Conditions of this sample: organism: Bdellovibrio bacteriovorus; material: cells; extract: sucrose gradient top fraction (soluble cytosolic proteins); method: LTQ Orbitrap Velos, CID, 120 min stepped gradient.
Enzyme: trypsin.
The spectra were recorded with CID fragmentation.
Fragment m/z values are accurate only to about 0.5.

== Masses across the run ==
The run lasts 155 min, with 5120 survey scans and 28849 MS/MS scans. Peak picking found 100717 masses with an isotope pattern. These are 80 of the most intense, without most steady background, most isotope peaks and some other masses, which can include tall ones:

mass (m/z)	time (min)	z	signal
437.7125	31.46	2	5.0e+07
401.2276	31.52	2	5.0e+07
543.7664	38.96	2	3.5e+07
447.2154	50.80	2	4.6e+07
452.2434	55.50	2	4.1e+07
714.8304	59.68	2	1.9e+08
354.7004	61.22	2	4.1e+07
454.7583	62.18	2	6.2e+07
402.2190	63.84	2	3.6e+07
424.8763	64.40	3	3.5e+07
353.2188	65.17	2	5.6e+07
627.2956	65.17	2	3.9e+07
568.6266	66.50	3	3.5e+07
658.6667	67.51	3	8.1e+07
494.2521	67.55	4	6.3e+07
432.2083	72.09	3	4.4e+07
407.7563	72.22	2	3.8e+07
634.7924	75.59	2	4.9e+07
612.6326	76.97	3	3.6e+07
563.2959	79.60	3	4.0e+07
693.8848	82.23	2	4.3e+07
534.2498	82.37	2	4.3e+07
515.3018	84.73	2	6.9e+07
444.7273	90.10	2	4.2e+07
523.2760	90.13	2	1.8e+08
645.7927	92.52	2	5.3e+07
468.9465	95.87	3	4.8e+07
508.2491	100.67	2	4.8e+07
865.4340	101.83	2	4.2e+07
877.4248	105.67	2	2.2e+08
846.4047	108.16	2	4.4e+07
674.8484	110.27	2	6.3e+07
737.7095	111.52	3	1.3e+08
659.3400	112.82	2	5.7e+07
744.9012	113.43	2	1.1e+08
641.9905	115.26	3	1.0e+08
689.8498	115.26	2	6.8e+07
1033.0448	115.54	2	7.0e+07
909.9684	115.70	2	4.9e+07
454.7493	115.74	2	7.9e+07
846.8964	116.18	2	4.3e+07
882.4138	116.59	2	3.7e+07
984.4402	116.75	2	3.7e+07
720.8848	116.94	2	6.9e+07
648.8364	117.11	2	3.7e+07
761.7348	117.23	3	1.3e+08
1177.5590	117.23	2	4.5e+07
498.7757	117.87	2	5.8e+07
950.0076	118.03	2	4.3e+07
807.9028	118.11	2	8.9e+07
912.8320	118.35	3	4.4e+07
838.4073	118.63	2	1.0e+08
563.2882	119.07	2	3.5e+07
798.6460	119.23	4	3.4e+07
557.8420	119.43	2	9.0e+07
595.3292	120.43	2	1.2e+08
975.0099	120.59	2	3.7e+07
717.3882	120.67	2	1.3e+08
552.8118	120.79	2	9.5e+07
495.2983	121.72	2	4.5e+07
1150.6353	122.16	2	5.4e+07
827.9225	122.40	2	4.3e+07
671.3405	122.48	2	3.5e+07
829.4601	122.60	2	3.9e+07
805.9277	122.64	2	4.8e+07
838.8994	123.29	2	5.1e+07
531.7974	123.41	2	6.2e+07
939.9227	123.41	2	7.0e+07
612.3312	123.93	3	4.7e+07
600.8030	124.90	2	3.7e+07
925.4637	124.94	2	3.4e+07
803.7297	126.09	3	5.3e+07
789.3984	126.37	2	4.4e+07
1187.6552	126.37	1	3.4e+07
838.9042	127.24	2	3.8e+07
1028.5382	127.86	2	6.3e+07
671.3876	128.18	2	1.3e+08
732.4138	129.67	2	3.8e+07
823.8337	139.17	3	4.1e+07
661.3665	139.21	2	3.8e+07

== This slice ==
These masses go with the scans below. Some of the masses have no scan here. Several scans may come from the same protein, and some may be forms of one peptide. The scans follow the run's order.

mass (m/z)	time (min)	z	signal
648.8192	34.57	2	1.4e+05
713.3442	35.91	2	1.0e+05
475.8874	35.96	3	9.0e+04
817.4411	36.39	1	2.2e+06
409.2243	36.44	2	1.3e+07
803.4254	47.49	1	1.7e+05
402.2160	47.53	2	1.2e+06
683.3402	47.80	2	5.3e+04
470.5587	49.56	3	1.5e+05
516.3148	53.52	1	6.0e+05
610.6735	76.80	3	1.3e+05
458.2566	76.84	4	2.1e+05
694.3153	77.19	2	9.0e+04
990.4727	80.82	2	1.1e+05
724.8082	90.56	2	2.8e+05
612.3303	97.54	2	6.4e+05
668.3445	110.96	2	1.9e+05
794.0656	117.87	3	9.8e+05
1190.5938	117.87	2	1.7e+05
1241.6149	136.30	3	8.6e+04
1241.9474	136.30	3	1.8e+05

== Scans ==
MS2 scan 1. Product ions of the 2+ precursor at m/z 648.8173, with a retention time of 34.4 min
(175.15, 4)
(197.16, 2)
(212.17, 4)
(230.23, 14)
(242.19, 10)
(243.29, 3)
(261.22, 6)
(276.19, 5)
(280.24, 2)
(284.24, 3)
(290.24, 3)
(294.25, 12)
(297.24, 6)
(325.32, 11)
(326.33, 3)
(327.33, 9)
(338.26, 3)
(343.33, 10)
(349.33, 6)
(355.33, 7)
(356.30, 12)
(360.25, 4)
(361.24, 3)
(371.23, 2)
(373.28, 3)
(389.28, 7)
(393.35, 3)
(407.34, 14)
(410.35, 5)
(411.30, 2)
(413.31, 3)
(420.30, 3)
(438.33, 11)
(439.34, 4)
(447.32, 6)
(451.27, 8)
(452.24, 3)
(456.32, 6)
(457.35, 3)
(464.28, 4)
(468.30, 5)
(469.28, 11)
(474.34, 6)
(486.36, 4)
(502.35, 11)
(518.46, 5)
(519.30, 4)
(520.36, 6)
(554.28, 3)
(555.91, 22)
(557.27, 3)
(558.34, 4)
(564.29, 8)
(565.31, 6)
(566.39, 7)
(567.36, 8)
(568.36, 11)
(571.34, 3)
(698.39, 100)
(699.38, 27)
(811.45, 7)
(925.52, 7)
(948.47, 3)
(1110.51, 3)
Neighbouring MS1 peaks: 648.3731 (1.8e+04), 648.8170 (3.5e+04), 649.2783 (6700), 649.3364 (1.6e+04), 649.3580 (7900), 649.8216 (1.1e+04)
Ion assignments:
- y(1), 175.15
- y(3), 349.33
- b(4)-NH3, 355.33
- y(4)-NH3, 447.32
- y(4), 464.28
- b(5)-H2O, 468.30
- b(5)-NH3, 469.28
- b(5), 486.36
- y(10)²⁺, 555.91
- y(6), 698.39
- y(6) 13C, 699.38
- y(7), 811.45
- y(8), 925.52
- b(9), 948.47
- y(10), 1110.51
Best hit: SVGQNIPHDSSR [confident]

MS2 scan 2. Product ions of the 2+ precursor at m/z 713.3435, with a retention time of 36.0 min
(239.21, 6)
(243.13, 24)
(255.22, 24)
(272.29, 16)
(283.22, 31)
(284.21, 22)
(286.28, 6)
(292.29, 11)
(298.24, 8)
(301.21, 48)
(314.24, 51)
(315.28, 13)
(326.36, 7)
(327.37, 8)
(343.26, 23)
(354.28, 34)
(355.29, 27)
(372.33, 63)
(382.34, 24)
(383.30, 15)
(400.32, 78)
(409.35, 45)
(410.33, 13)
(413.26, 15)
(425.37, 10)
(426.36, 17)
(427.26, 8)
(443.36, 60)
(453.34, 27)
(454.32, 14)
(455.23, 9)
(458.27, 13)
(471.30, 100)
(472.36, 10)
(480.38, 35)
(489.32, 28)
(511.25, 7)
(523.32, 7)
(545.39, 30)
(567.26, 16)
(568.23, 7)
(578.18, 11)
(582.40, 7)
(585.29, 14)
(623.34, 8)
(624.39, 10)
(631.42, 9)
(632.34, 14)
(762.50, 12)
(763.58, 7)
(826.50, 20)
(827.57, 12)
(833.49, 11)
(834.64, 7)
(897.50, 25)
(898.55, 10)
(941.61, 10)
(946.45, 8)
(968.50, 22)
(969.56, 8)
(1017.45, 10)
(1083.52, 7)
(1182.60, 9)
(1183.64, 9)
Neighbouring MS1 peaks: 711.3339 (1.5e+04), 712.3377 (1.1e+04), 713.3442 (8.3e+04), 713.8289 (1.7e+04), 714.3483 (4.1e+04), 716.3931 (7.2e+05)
Ion assignments:
- b(3), 272.29
- b(4), 343.26
- y(3), 409.35
- y(3) 13C, 410.33
- b(5), 458.27
- y(4), 480.38
- b(6)-H2O, 511.25
- y(11)²⁺, 578.18
- b(7)-H2O, 582.40
- y(7), 826.50
- y(7) 13C, 827.57
- y(8), 897.50
- y(8) 13C, 898.55
- b(10), 946.45
- y(9), 968.50
- y(9) 13C, 969.56
- b(11), 1017.45
- y(10), 1083.52
Best hit: VGDADAAM[+15.9949]AKAPHR [tentative]

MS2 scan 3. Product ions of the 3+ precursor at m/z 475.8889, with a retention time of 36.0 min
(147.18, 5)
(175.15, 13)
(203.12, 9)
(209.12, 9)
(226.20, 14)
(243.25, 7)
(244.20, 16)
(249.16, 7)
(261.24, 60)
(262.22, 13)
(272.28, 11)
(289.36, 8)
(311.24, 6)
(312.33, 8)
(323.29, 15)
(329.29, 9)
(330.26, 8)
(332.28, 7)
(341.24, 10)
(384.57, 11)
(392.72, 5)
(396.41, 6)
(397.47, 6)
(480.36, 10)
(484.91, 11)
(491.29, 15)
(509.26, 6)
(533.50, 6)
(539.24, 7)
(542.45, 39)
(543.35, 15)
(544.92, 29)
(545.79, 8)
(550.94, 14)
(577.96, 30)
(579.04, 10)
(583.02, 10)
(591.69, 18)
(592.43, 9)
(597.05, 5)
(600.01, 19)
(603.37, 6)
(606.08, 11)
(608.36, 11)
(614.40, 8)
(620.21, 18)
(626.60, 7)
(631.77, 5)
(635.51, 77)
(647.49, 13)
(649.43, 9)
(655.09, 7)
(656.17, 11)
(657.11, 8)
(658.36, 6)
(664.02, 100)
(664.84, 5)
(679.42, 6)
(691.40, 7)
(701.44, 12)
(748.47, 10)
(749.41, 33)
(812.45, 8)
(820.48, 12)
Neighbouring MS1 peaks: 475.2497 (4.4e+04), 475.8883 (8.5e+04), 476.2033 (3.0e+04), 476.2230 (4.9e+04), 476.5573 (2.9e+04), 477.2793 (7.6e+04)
Ion assignments:
- y(1), 175.15
- a(3), 244.20
- b(3), 272.28
- y(2), 312.33
- y(4), 480.36
- y(9)²⁺, 484.91
- b(11)²⁺, 509.26
- y(10)²⁺, 542.45
- y(11)²⁺, 577.96
- y(5), 608.36
- y(12)²⁺, 635.51
- y(13)²⁺, 664.02
- y(6), 679.42
Best hit: VGDADAAM[+15.9949]AQAPHR [confident]

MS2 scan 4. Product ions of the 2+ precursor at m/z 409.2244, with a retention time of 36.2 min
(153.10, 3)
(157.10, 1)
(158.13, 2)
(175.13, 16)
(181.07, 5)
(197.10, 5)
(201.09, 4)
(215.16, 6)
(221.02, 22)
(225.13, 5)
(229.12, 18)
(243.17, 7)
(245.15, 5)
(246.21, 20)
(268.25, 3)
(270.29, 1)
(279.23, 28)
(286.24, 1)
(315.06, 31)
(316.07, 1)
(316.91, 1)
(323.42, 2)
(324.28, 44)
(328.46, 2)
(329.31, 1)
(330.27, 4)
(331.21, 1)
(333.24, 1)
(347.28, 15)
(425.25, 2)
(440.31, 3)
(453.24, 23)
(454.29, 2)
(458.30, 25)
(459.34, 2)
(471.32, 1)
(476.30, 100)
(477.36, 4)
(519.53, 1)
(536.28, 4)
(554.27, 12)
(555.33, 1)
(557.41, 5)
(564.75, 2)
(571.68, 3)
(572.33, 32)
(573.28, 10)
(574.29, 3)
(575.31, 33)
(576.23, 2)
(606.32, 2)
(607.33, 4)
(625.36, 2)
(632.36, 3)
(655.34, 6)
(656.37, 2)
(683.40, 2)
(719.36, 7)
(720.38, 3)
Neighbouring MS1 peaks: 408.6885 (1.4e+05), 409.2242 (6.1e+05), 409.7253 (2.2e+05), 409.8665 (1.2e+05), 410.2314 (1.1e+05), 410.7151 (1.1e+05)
Ion assignments:
- y(1)-NH3, 158.13
- y(1), 175.13
- a(2), 215.16
- b(2)-H2O, 225.13
- y(2)-NH3, 229.12
- b(2), 243.17
- y(2), 246.21
- y(5)-H2O²⁺, 279.23
- b(3)-H2O, 324.28
- y(3)-NH3, 330.27
- y(3), 347.28
- b(4)-H2O, 453.24
- b(4)-H2O 13C, 454.29
- y(4)-H2O, 458.30
- y(4), 476.30
- y(4) 13C, 477.36
- b(5)-H2O, 554.27
- b(5)-H2O 13C, 555.33
- y(5)-H2O, 557.41
- b(5), 572.33
- b(5) 13C, 573.28
- y(5), 575.31
- y(5) 13C, 576.23
- b(6)-H2O, 625.36
Best hit: EIVETAR [fairly confident]

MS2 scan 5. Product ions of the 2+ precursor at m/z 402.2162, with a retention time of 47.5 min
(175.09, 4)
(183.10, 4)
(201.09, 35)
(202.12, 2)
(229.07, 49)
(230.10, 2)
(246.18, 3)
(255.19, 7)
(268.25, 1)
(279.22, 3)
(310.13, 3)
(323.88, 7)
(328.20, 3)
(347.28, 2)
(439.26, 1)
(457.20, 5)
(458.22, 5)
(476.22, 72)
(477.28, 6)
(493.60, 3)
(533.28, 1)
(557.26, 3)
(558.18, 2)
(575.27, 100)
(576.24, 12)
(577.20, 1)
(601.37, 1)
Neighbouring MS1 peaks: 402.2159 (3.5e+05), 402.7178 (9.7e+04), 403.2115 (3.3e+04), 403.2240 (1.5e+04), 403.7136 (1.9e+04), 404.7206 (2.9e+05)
Ion assignments:
- y(1), 175.09
- a(2), 201.09
- b(2), 229.07
- y(2), 246.18
- b(3)-H2O, 310.13
- b(3), 328.20
- y(3), 347.28
- b(4), 457.20
- y(4)-H2O, 458.22
- y(4), 476.22
- y(4) 13C, 477.28
- y(5)-H2O, 557.26
- y(5), 575.27
- y(5) 13C, 576.24
Best hit: DLVETAR [confident]

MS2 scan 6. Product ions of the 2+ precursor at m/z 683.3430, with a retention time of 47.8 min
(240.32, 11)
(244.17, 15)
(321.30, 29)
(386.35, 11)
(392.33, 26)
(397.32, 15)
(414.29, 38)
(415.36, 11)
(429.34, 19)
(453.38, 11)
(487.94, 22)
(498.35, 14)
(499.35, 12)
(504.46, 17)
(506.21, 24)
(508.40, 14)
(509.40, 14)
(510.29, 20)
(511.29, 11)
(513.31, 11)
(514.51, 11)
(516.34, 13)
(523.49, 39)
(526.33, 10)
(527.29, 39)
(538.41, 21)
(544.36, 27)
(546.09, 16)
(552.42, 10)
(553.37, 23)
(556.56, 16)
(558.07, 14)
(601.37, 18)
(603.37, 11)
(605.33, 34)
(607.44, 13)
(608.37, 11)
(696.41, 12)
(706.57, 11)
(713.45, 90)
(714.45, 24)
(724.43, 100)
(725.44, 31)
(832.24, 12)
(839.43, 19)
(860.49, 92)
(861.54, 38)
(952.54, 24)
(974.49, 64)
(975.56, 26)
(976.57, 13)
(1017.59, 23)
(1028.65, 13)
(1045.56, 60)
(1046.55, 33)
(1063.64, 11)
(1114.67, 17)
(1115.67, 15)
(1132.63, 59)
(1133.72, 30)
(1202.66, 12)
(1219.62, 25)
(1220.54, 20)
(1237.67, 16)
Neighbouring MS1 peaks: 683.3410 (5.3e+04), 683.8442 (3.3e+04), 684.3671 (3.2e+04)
Ion assignments:
- y(3), 321.30
- a(3), 386.35
- y(4), 392.33
- b(3)-NH3, 397.32
- b(3), 414.29
- b(3) 13C, 415.36
- b(8)²⁺, 487.94
- y(5), 506.21
- b(4)-NH3, 510.29
- b(9)²⁺, 523.49
- b(4), 527.29
- y(11)²⁺, 605.33
- b(6)-NH3, 696.41
- b(6), 713.45
- b(6) 13C, 714.45
- y(7), 724.43
- y(7) 13C, 725.44
- y(8), 839.43
- b(7), 860.49
- b(7) 13C, 861.54
- y(9), 952.54
- b(8), 974.49
- b(8) 13C, 975.56
- a(9), 1017.59
- b(9), 1045.56
- b(9) 13C, 1046.55
- b(10)-H2O, 1114.67
- b(10)-H2O 13C, 1115.67
- b(10), 1132.63
- b(10) 13C, 1133.72
- b(11)-NH3, 1202.66
- b(11), 1219.62
- b(11) 13C, 1220.54
Best hit: RQEIDAFNASSK [confident]

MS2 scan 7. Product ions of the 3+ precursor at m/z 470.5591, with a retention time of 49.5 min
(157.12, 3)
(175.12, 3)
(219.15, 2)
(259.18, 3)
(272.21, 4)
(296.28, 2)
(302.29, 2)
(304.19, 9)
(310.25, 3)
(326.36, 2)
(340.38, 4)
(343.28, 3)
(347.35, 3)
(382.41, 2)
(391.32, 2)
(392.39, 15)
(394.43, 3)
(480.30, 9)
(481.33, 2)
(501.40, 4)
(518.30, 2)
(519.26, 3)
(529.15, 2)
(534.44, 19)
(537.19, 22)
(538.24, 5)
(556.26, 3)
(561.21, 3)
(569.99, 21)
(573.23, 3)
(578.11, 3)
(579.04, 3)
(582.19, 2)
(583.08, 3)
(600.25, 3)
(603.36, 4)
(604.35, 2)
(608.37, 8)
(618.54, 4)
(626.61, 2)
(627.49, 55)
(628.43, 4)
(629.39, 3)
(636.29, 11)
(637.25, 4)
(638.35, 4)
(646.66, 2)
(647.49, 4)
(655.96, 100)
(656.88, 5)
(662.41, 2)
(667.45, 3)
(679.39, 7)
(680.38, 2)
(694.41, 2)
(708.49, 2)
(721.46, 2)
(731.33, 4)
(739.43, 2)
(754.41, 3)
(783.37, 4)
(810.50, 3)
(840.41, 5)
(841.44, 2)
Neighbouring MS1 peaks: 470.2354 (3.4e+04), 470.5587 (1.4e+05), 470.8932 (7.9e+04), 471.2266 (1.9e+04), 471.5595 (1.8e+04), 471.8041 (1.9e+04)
Against scan 3, the neutral mass is about 15.99 Da lighter. Shared peaks include scan 3's b(3), y(1), y(4), y(5) and y(6). Shifted by that mass, divided by the ion's charge: that scan's y(10)²⁺ to 534.44, y(11)²⁺ to 569.99, y(12)²⁺ to 627.49, y(13)²⁺ to 655.96.
Ion assignments:
- y(1), 175.12
- b(3), 272.21
- b(4), 343.28
- y(4), 480.30
- y(4) 13C, 481.33
- y(10)²⁺, 534.44
- y(11)²⁺, 569.99
- b(7), 600.25
- y(5), 608.37
- y(12)²⁺, 627.49
- y(13)²⁺, 655.96
- y(6)-NH3, 662.41
- y(6), 679.39
- y(6) 13C, 680.38
- b(8), 731.33
- y(7), 810.50
Best hit: VGDADAAMAQAPHR [confident]

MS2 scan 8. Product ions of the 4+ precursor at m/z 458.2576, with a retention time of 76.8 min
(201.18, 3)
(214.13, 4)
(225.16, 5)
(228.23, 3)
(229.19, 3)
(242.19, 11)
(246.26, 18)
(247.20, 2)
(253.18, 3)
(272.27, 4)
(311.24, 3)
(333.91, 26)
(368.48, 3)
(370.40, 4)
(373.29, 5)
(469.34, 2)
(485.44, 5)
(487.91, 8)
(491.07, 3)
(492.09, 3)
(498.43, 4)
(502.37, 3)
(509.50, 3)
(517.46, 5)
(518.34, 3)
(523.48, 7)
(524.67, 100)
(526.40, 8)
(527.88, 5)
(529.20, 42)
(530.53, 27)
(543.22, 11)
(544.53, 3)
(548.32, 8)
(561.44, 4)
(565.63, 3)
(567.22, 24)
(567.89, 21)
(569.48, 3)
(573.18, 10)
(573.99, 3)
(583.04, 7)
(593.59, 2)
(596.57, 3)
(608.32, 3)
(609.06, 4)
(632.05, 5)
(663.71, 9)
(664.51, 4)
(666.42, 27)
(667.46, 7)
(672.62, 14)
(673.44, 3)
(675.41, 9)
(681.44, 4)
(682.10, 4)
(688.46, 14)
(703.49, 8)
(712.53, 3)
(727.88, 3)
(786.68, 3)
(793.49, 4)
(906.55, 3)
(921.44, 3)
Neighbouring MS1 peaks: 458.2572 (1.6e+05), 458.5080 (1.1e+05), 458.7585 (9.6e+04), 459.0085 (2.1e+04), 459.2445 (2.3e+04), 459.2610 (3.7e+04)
Ion assignments:
- b(2), 242.19
- y(2), 246.26
- y(6)²⁺, 333.91
- b(3), 370.40
- b(4), 469.34
- b(10)²⁺, 526.40
- y(10)²⁺, 527.88
- b(15)³⁺, 529.20
- y(15)³⁺, 530.53
- y(16)-H2O³⁺, 567.22
- y(5), 569.48
- y(16)³⁺, 573.18
- y(6), 666.42
- y(6) 13C, 667.46
- y(13)-H2O²⁺, 672.62
- y(13)²⁺, 681.44
Best hit: IQQVVAHAFGIPAHDVK [confident]

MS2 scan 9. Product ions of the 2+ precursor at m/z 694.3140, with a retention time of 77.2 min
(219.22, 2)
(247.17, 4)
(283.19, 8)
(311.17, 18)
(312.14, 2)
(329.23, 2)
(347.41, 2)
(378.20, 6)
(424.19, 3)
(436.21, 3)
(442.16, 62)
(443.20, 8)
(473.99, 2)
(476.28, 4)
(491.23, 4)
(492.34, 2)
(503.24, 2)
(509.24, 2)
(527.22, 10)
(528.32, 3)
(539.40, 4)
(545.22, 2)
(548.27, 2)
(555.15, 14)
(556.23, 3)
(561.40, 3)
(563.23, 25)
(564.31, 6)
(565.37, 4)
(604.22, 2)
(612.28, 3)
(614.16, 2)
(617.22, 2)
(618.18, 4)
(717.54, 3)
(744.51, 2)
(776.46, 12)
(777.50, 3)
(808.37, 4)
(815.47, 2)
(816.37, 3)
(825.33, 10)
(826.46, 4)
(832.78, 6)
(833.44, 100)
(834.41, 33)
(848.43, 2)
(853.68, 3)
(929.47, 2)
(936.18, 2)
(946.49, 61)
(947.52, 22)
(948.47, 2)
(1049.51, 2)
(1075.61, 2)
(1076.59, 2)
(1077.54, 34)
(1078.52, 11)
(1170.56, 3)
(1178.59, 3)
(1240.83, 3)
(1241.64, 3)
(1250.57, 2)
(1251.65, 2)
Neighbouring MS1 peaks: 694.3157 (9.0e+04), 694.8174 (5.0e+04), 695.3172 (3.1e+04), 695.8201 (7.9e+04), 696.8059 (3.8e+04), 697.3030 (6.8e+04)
Ion assignments:
- a(2), 283.19
- b(2), 311.17
- y(3)-H2O, 329.23
- b(3)-H2O, 424.19
- b(3), 442.16
- b(3) 13C, 443.20
- y(4), 476.28
- a(4), 527.22
- y(10)²⁺, 539.40
- y(5)-H2O, 545.22
- b(4), 555.15
- b(4) 13C, 556.23
- y(5), 563.23
- y(5) 13C, 564.31
- b(5), 612.28
- y(7), 776.46
- y(7) 13C, 777.50
- b(7)-NH3, 808.37
- y(8)-H2O, 815.47
- y(8)-NH3, 816.37
- b(7), 825.33
- b(7) 13C, 826.46
- y(8), 833.44
- y(8) 13C, 834.41
- y(9)-NH3, 929.47
- y(9), 946.49
- y(9) 13C, 947.52
- y(10), 1077.54
- y(10) 13C, 1078.52
- b(10), 1170.56
Best hit: M[+15.9949]YMIGNVSEEAK [confident]

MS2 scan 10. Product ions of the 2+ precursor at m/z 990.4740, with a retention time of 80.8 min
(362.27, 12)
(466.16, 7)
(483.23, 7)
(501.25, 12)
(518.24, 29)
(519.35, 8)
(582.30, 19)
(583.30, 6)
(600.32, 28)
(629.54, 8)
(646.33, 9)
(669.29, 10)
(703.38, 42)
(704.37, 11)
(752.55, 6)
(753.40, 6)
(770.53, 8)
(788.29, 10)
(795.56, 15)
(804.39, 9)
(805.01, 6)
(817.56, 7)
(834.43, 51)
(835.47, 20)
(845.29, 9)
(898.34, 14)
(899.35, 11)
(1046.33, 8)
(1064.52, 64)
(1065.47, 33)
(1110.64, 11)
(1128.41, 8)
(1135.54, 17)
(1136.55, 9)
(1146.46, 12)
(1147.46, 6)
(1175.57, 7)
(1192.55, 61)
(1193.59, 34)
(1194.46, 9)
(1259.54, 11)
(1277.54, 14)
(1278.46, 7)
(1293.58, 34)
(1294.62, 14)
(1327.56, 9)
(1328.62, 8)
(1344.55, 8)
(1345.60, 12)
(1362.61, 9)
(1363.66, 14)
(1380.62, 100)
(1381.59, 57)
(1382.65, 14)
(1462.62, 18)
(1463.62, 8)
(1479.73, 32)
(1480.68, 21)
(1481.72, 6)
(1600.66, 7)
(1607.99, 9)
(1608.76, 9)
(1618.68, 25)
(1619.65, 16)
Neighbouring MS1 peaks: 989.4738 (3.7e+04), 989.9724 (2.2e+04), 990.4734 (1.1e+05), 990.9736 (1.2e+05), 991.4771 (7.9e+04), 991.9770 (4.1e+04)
Ion assignments:
- y(3), 362.27
- b(5)-H2O, 483.23
- b(5), 501.25
- y(5), 518.24
- y(5) 13C, 519.35
- b(6)-H2O, 582.30
- b(6), 600.32
- y(6), 646.33
- b(7)-H2O, 669.29
- y(7), 703.38
- y(7) 13C, 704.37
- b(8), 788.29
- y(16)-H2O²⁺, 795.56
- y(16)²⁺, 804.39
- y(8), 834.43
- y(8) 13C, 835.47
- b(9), 845.29
- b(10)-H2O, 898.34
- y(10)-H2O, 1046.33
- y(10), 1064.52
- y(10) 13C, 1065.47
- b(12)-H2O, 1128.41
- y(11), 1135.54
- y(11) 13C, 1136.55
- b(12), 1146.46
- b(12) 13C, 1147.46
- y(12)-NH3, 1175.57
- y(12), 1192.55
- y(12) 13C, 1193.59
- b(13)-H2O, 1259.54
- b(13), 1277.54
- b(13) 13C, 1278.46
- y(13), 1293.58
- y(13) 13C, 1294.62
- y(14)-H2O, 1362.61
- y(14)-NH3, 1363.66
- y(14), 1380.62
- y(14) 13C, 1381.59
- b(15), 1462.62
- b(15) 13C, 1463.62
- y(15), 1479.73
- y(15) 13C, 1480.68
- b(17)-H2O, 1600.66
- b(17), 1618.68
- b(17) 13C, 1619.65
Best hit: DGTVQVSTGATEMGQGVNTK [confident]

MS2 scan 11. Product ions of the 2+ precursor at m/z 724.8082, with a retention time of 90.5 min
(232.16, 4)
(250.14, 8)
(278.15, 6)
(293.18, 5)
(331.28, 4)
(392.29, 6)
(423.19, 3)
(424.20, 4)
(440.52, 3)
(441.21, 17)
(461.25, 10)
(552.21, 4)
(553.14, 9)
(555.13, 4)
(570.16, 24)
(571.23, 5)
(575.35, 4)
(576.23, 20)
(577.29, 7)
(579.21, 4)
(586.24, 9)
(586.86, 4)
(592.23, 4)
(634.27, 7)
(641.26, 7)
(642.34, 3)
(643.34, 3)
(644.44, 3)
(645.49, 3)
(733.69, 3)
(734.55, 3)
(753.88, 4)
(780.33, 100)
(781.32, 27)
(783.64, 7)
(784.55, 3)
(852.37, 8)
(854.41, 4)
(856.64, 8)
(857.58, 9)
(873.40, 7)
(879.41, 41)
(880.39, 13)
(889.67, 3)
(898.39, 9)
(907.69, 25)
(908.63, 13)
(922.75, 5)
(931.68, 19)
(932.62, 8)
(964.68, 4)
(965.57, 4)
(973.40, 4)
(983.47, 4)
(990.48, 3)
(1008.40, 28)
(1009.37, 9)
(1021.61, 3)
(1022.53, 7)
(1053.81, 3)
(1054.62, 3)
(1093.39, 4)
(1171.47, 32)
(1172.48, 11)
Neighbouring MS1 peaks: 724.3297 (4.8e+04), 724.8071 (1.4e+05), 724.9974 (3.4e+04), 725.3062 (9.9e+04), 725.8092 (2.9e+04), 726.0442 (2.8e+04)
Ion assignments:
- y(2), 232.16
- a(2), 250.14
- b(2), 278.15
- b(3)-H2O, 423.19
- b(3)-NH3, 424.20
- b(3), 441.21
- y(4), 461.25
- b(4)-H2O, 552.21
- b(4)-NH3, 553.14
- b(4), 570.16
- b(4) 13C, 571.23
- y(5), 576.23
- y(5) 13C, 577.29
- y(10)²⁺, 586.24
- a(5), 641.26
- y(7), 780.33
- y(7) 13C, 781.32
- b(7), 873.40
- y(8), 879.41
- y(8) 13C, 880.39
- y(9)-H2O, 990.48
- y(9), 1008.40
- y(9) 13C, 1009.37
- y(10), 1171.47
- y(10) 13C, 1172.48
Best hit: NYYEVGFDNDGR [confident]

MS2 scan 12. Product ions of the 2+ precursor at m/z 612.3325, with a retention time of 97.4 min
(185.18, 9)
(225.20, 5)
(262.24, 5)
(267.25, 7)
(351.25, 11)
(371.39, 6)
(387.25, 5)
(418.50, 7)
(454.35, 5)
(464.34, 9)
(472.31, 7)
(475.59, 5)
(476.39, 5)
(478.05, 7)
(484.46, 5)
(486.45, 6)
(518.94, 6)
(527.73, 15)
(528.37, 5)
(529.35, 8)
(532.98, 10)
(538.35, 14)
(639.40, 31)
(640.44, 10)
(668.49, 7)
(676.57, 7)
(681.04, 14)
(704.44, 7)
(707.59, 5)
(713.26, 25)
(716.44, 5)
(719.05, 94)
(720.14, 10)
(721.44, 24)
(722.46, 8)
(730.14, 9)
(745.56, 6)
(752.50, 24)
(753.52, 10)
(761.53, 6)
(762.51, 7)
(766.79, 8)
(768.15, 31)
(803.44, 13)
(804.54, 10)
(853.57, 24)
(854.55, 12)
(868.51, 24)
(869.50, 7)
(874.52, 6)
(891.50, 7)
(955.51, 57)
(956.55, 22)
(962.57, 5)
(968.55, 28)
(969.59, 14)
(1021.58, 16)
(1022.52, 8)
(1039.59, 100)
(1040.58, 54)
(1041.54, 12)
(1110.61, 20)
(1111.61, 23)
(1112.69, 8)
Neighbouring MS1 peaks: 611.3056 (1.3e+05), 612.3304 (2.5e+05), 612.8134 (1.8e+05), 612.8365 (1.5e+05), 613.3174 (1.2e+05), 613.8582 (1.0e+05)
Ion assignments:
- b(2), 185.18
- y(2), 262.24
- b(4), 371.39
- b(5)-H2O, 454.35
- b(5), 472.31
- y(4), 538.35
- y(5), 639.40
- y(5) 13C, 640.44
- b(7)-H2O, 668.49
- y(6), 752.50
- y(6) 13C, 753.52
- y(7), 853.57
- y(7) 13C, 854.55
- b(9), 962.57
- y(8), 968.55
- y(8) 13C, 969.59
- y(9)-H2O, 1021.58
- y(9), 1039.59
- y(9) 13C, 1040.58
- y(10), 1110.61
Best hit: IAADTLTYLDK [confident]

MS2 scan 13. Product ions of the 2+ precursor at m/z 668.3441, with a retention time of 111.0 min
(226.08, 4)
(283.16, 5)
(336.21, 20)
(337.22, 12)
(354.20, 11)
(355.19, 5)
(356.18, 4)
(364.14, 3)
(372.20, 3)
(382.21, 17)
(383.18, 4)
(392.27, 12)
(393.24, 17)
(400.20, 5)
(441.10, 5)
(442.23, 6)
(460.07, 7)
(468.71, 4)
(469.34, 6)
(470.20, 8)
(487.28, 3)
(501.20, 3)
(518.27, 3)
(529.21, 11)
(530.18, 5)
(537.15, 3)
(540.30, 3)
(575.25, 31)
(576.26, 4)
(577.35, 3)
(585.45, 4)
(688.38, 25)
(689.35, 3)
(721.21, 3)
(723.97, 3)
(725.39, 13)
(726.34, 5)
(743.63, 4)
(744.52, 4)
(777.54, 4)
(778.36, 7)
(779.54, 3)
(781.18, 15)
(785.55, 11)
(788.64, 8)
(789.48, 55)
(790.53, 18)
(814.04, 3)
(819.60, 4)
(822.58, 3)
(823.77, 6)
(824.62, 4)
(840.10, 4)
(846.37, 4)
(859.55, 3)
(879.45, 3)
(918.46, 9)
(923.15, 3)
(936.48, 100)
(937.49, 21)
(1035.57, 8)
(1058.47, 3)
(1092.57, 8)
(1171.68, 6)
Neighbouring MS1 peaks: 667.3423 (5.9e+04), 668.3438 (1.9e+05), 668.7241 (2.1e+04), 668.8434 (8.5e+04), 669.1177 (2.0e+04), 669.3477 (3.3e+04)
Ion assignments:
- b(2)-H2O, 226.08
- b(3)-H2O, 283.16
- a(4), 372.20
- b(4)-H2O, 382.21
- b(4), 400.20
- y(4)-H2O, 442.23
- y(8)²⁺, 468.71
- y(9)²⁺, 518.27
- b(5)-H2O, 529.21
- y(5), 575.25
- y(5) 13C, 576.26
- y(6), 688.38
- y(6) 13C, 689.35
- y(7), 789.48
- y(7) 13C, 790.53
- y(8)-H2O, 918.46
- y(8), 936.48
- y(8) 13C, 937.49
- y(9), 1035.57
- b(10)-H2O, 1058.47
- y(10), 1092.57
Best hit: ENGVFTIDEAIK [confident]

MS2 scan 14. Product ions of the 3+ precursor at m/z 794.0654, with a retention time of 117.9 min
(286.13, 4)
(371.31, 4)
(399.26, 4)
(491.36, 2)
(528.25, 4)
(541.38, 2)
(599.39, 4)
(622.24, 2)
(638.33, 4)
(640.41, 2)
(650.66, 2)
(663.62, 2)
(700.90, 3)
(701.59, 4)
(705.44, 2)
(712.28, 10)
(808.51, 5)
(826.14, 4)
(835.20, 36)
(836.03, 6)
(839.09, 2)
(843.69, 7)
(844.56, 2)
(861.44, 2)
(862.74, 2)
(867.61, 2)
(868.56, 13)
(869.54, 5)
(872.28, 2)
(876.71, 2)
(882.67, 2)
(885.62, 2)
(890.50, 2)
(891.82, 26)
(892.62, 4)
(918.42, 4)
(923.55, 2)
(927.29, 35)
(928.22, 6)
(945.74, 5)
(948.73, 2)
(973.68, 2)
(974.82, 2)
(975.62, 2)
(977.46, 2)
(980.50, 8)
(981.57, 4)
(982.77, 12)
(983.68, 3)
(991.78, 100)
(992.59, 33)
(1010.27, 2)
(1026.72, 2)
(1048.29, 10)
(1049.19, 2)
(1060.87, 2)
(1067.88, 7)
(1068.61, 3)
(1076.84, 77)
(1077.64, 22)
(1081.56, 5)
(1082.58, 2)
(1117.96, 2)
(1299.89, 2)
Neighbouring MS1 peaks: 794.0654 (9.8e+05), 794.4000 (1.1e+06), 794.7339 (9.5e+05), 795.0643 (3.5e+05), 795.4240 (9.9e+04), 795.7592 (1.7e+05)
Ion assignments:
- b(3), 286.13
- a(4), 371.31
- b(4), 399.26
- y(4), 491.36
- b(5), 528.25
- b(6), 599.39
- y(5), 638.33
- b(13)²⁺, 700.90
- y(20)-H2O³⁺ or b(7), 712.28
- y(7), 808.51
- y(15)²⁺, 835.20
- b(16)²⁺, 843.69
- b(8), 868.56
- b(8) 13C, 869.54
- y(16)²⁺, 891.82
- y(8), 923.55
- y(17)²⁺, 927.29
- b(18)²⁺, 945.74
- y(9), 980.50
- y(9) 13C, 981.57
- y(18)-H2O²⁺, 982.77
- y(18)²⁺, 991.78
- y(19)²⁺, 1048.29
- y(20)²⁺, 1076.84
- y(10), 1081.56
- y(10) 13C, 1082.58
Best hit: DIGIEAIRPNGYTGDIGFETNK [confident]

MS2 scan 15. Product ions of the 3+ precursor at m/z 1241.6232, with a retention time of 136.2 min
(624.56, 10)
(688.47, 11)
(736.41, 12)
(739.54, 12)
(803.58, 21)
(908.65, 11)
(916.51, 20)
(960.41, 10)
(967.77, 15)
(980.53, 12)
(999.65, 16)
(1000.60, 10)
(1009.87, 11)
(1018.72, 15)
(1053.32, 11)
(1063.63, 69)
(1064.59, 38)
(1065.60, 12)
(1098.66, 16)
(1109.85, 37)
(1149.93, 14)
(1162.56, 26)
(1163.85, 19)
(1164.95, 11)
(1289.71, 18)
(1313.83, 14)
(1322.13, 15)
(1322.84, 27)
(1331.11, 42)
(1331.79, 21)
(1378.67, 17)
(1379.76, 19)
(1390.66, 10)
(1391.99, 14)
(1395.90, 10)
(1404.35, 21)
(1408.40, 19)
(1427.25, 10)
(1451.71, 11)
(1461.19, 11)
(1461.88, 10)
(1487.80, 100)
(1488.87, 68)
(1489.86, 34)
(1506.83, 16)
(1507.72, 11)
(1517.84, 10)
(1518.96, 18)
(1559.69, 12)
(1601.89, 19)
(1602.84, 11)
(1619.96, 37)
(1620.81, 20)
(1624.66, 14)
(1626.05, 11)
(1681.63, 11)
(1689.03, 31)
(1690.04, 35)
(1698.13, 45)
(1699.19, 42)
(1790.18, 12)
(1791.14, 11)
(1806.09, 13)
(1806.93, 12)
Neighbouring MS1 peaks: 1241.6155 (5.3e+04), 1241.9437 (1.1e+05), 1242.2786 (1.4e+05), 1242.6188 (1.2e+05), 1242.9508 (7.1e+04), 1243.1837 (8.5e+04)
Ion assignments:
- y(6), 688.47
- b(7), 736.41
- y(7), 803.58
- b(9), 908.65
- y(8), 916.51
- b(18)²⁺, 967.77
- y(9), 1063.63
- y(9) 13C, 1064.59
- y(10), 1162.56
- y(23)-H2O²⁺, 1313.83
- y(23)²⁺, 1322.84
- b(25)²⁺, 1331.11
- b(14), 1378.67
- y(24)²⁺, 1379.76
- y(12), 1390.66
- b(26)²⁺, 1404.35
- y(25)²⁺, 1408.40
- b(27)-H2O²⁺, 1451.71
- b(27)²⁺, 1461.19
- y(13), 1487.80
- y(13) 13C, 1488.87
- b(15), 1506.83
- b(15) 13C, 1507.72
- y(14), 1601.89
- y(14) 13C, 1602.84
- b(16), 1619.96
- b(16) 13C, 1620.81
- b(30)²⁺, 1624.66
- y(15), 1689.03
- b(31)²⁺, 1698.13
- y(16), 1790.18
- y(16) 13C, 1791.14
- b(17), 1806.09
- b(17) 13C, 1806.93
Best hit: GHEVLEAGDGNEGLQLWQTSNPDLVFLDVLM[+15.9949]PGR [fairly confident]

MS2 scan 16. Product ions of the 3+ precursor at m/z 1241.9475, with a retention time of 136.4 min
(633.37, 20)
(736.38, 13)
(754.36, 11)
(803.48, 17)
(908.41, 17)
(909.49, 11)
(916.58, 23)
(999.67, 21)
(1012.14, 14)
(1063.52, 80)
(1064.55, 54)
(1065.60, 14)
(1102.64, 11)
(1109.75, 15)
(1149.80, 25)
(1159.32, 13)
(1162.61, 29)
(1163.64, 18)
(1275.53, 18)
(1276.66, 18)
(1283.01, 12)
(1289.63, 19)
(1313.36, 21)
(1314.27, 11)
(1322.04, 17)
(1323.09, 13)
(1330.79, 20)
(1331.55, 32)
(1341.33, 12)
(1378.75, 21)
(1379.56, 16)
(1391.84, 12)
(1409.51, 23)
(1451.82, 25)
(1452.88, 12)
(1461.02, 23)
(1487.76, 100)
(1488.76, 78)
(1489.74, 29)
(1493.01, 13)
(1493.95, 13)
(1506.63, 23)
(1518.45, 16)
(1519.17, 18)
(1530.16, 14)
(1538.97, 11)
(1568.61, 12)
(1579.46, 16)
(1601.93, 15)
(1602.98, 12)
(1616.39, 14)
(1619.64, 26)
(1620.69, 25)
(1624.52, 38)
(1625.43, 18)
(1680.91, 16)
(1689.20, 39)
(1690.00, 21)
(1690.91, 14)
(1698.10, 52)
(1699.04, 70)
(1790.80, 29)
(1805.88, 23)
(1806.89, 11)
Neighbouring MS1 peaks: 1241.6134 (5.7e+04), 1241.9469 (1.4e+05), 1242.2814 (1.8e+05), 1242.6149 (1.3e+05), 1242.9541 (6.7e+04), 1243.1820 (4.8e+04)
Ion assignments:
- b(13)²⁺, 633.37
- b(7), 736.38
- y(7), 803.48
- b(9), 908.41
- b(9) 13C, 909.49
- y(8), 916.58
- y(9), 1063.52
- y(9) 13C, 1064.55
- y(10), 1162.61
- y(10) 13C, 1163.64
- y(11), 1275.53
- y(11) 13C, 1276.66
- b(25)²⁺, 1330.79
- b(14), 1378.75
- b(14) 13C, 1379.56
- b(27)-H2O²⁺, 1451.82
- b(27)²⁺, 1461.02
- y(13), 1487.76
- y(13) 13C, 1488.76
- b(15), 1506.63
- b(28)²⁺, 1518.45
- y(28)²⁺, 1530.16
- y(14), 1601.93
- y(14) 13C, 1602.98
- b(16), 1619.64
- b(16) 13C, 1620.69
- b(30)²⁺, 1624.52
- b(31)²⁺, 1698.10
- b(17), 1805.88
- b(17) 13C, 1806.89
Best hit: GHEVLEAGDGNEGLQLWQTSNPDLVFLDVLM[+15.9949]PGR picked at isotope +1 [tentative] / GHEVLEAGDGNEGLQLWQTSN[+0.9840]PDLVFLDVLM[+15.9949]PGR [doubtful] / GHEVLEAGDGN[+0.9840]EGLQLWQTSNPDLVFLDVLM[+15.9949]PGR [doubtful]

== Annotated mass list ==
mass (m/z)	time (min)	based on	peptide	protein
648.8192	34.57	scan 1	SVGQNIPHDSSR	xdhB
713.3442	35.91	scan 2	VGDADAAM[+15.9949]AKAPHR (uncertain)	a variant or close relative of xdhB, if the peptide is right
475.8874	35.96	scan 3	VGDADAAM[+15.9949]AQAPHR	xdhB
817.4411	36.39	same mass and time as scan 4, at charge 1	EIVETAR	-
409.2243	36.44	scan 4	EIVETAR	-
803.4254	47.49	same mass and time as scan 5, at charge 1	DLVETAR	map
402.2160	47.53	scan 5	DLVETAR	map
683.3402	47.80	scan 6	RQEIDAFNASSK	xdhB
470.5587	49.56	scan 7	VGDADAAMAQAPHR	xdhB
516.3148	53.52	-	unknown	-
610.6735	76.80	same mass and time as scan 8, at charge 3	IQQVVAHAFGIPAHDVK	xdhB
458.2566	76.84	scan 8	IQQVVAHAFGIPAHDVK	xdhB
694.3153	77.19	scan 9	M[+15.9949]YMIGNVSEEAK	map
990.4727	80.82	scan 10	DGTVQVSTGATEMGQGVNTK	xdhB
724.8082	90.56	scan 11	NYYEVGFDNDGR	xdhB
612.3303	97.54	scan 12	IAADTLTYLDK	map
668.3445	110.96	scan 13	ENGVFTIDEAIK	xdhB
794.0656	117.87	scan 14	DIGIEAIRPNGYTGDIGFETNK	map
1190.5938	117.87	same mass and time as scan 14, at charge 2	DIGIEAIRPNGYTGDIGFETNK	map
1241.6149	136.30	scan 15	GHEVLEAGDGNEGLQLWQTSNPDLVFLDVLM[+15.9949]PGR	Putative response regulator (Q6MQ62)
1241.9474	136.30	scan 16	GHEVLEAGDGNEGLQLWQTSNPDLVFLDVLM[+15.9949]PGR picked at isotope +1 (uncertain)	Putative response regulator (Q6MQ62), if the peptide is right

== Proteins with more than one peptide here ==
- Scans 1, 3, 6, 7, 8, 10, 11 and 13: 7 peptides of Xanthine dehydrogenase, C-terminal subunit (xdhB, Q6MJY2). These scans cover residues 2-13, 122-133, 146-159, 273-284, 412-423 and 457-493 of its 775 residues. Scan 2 may belong here too.
- Scans 5, 9, 12 and 14: 4 peptides of Methionine aminopeptidase (map, Q6MNC1). These scans cover residues 20-30, 111-129 and 133-154 of its 254 residues.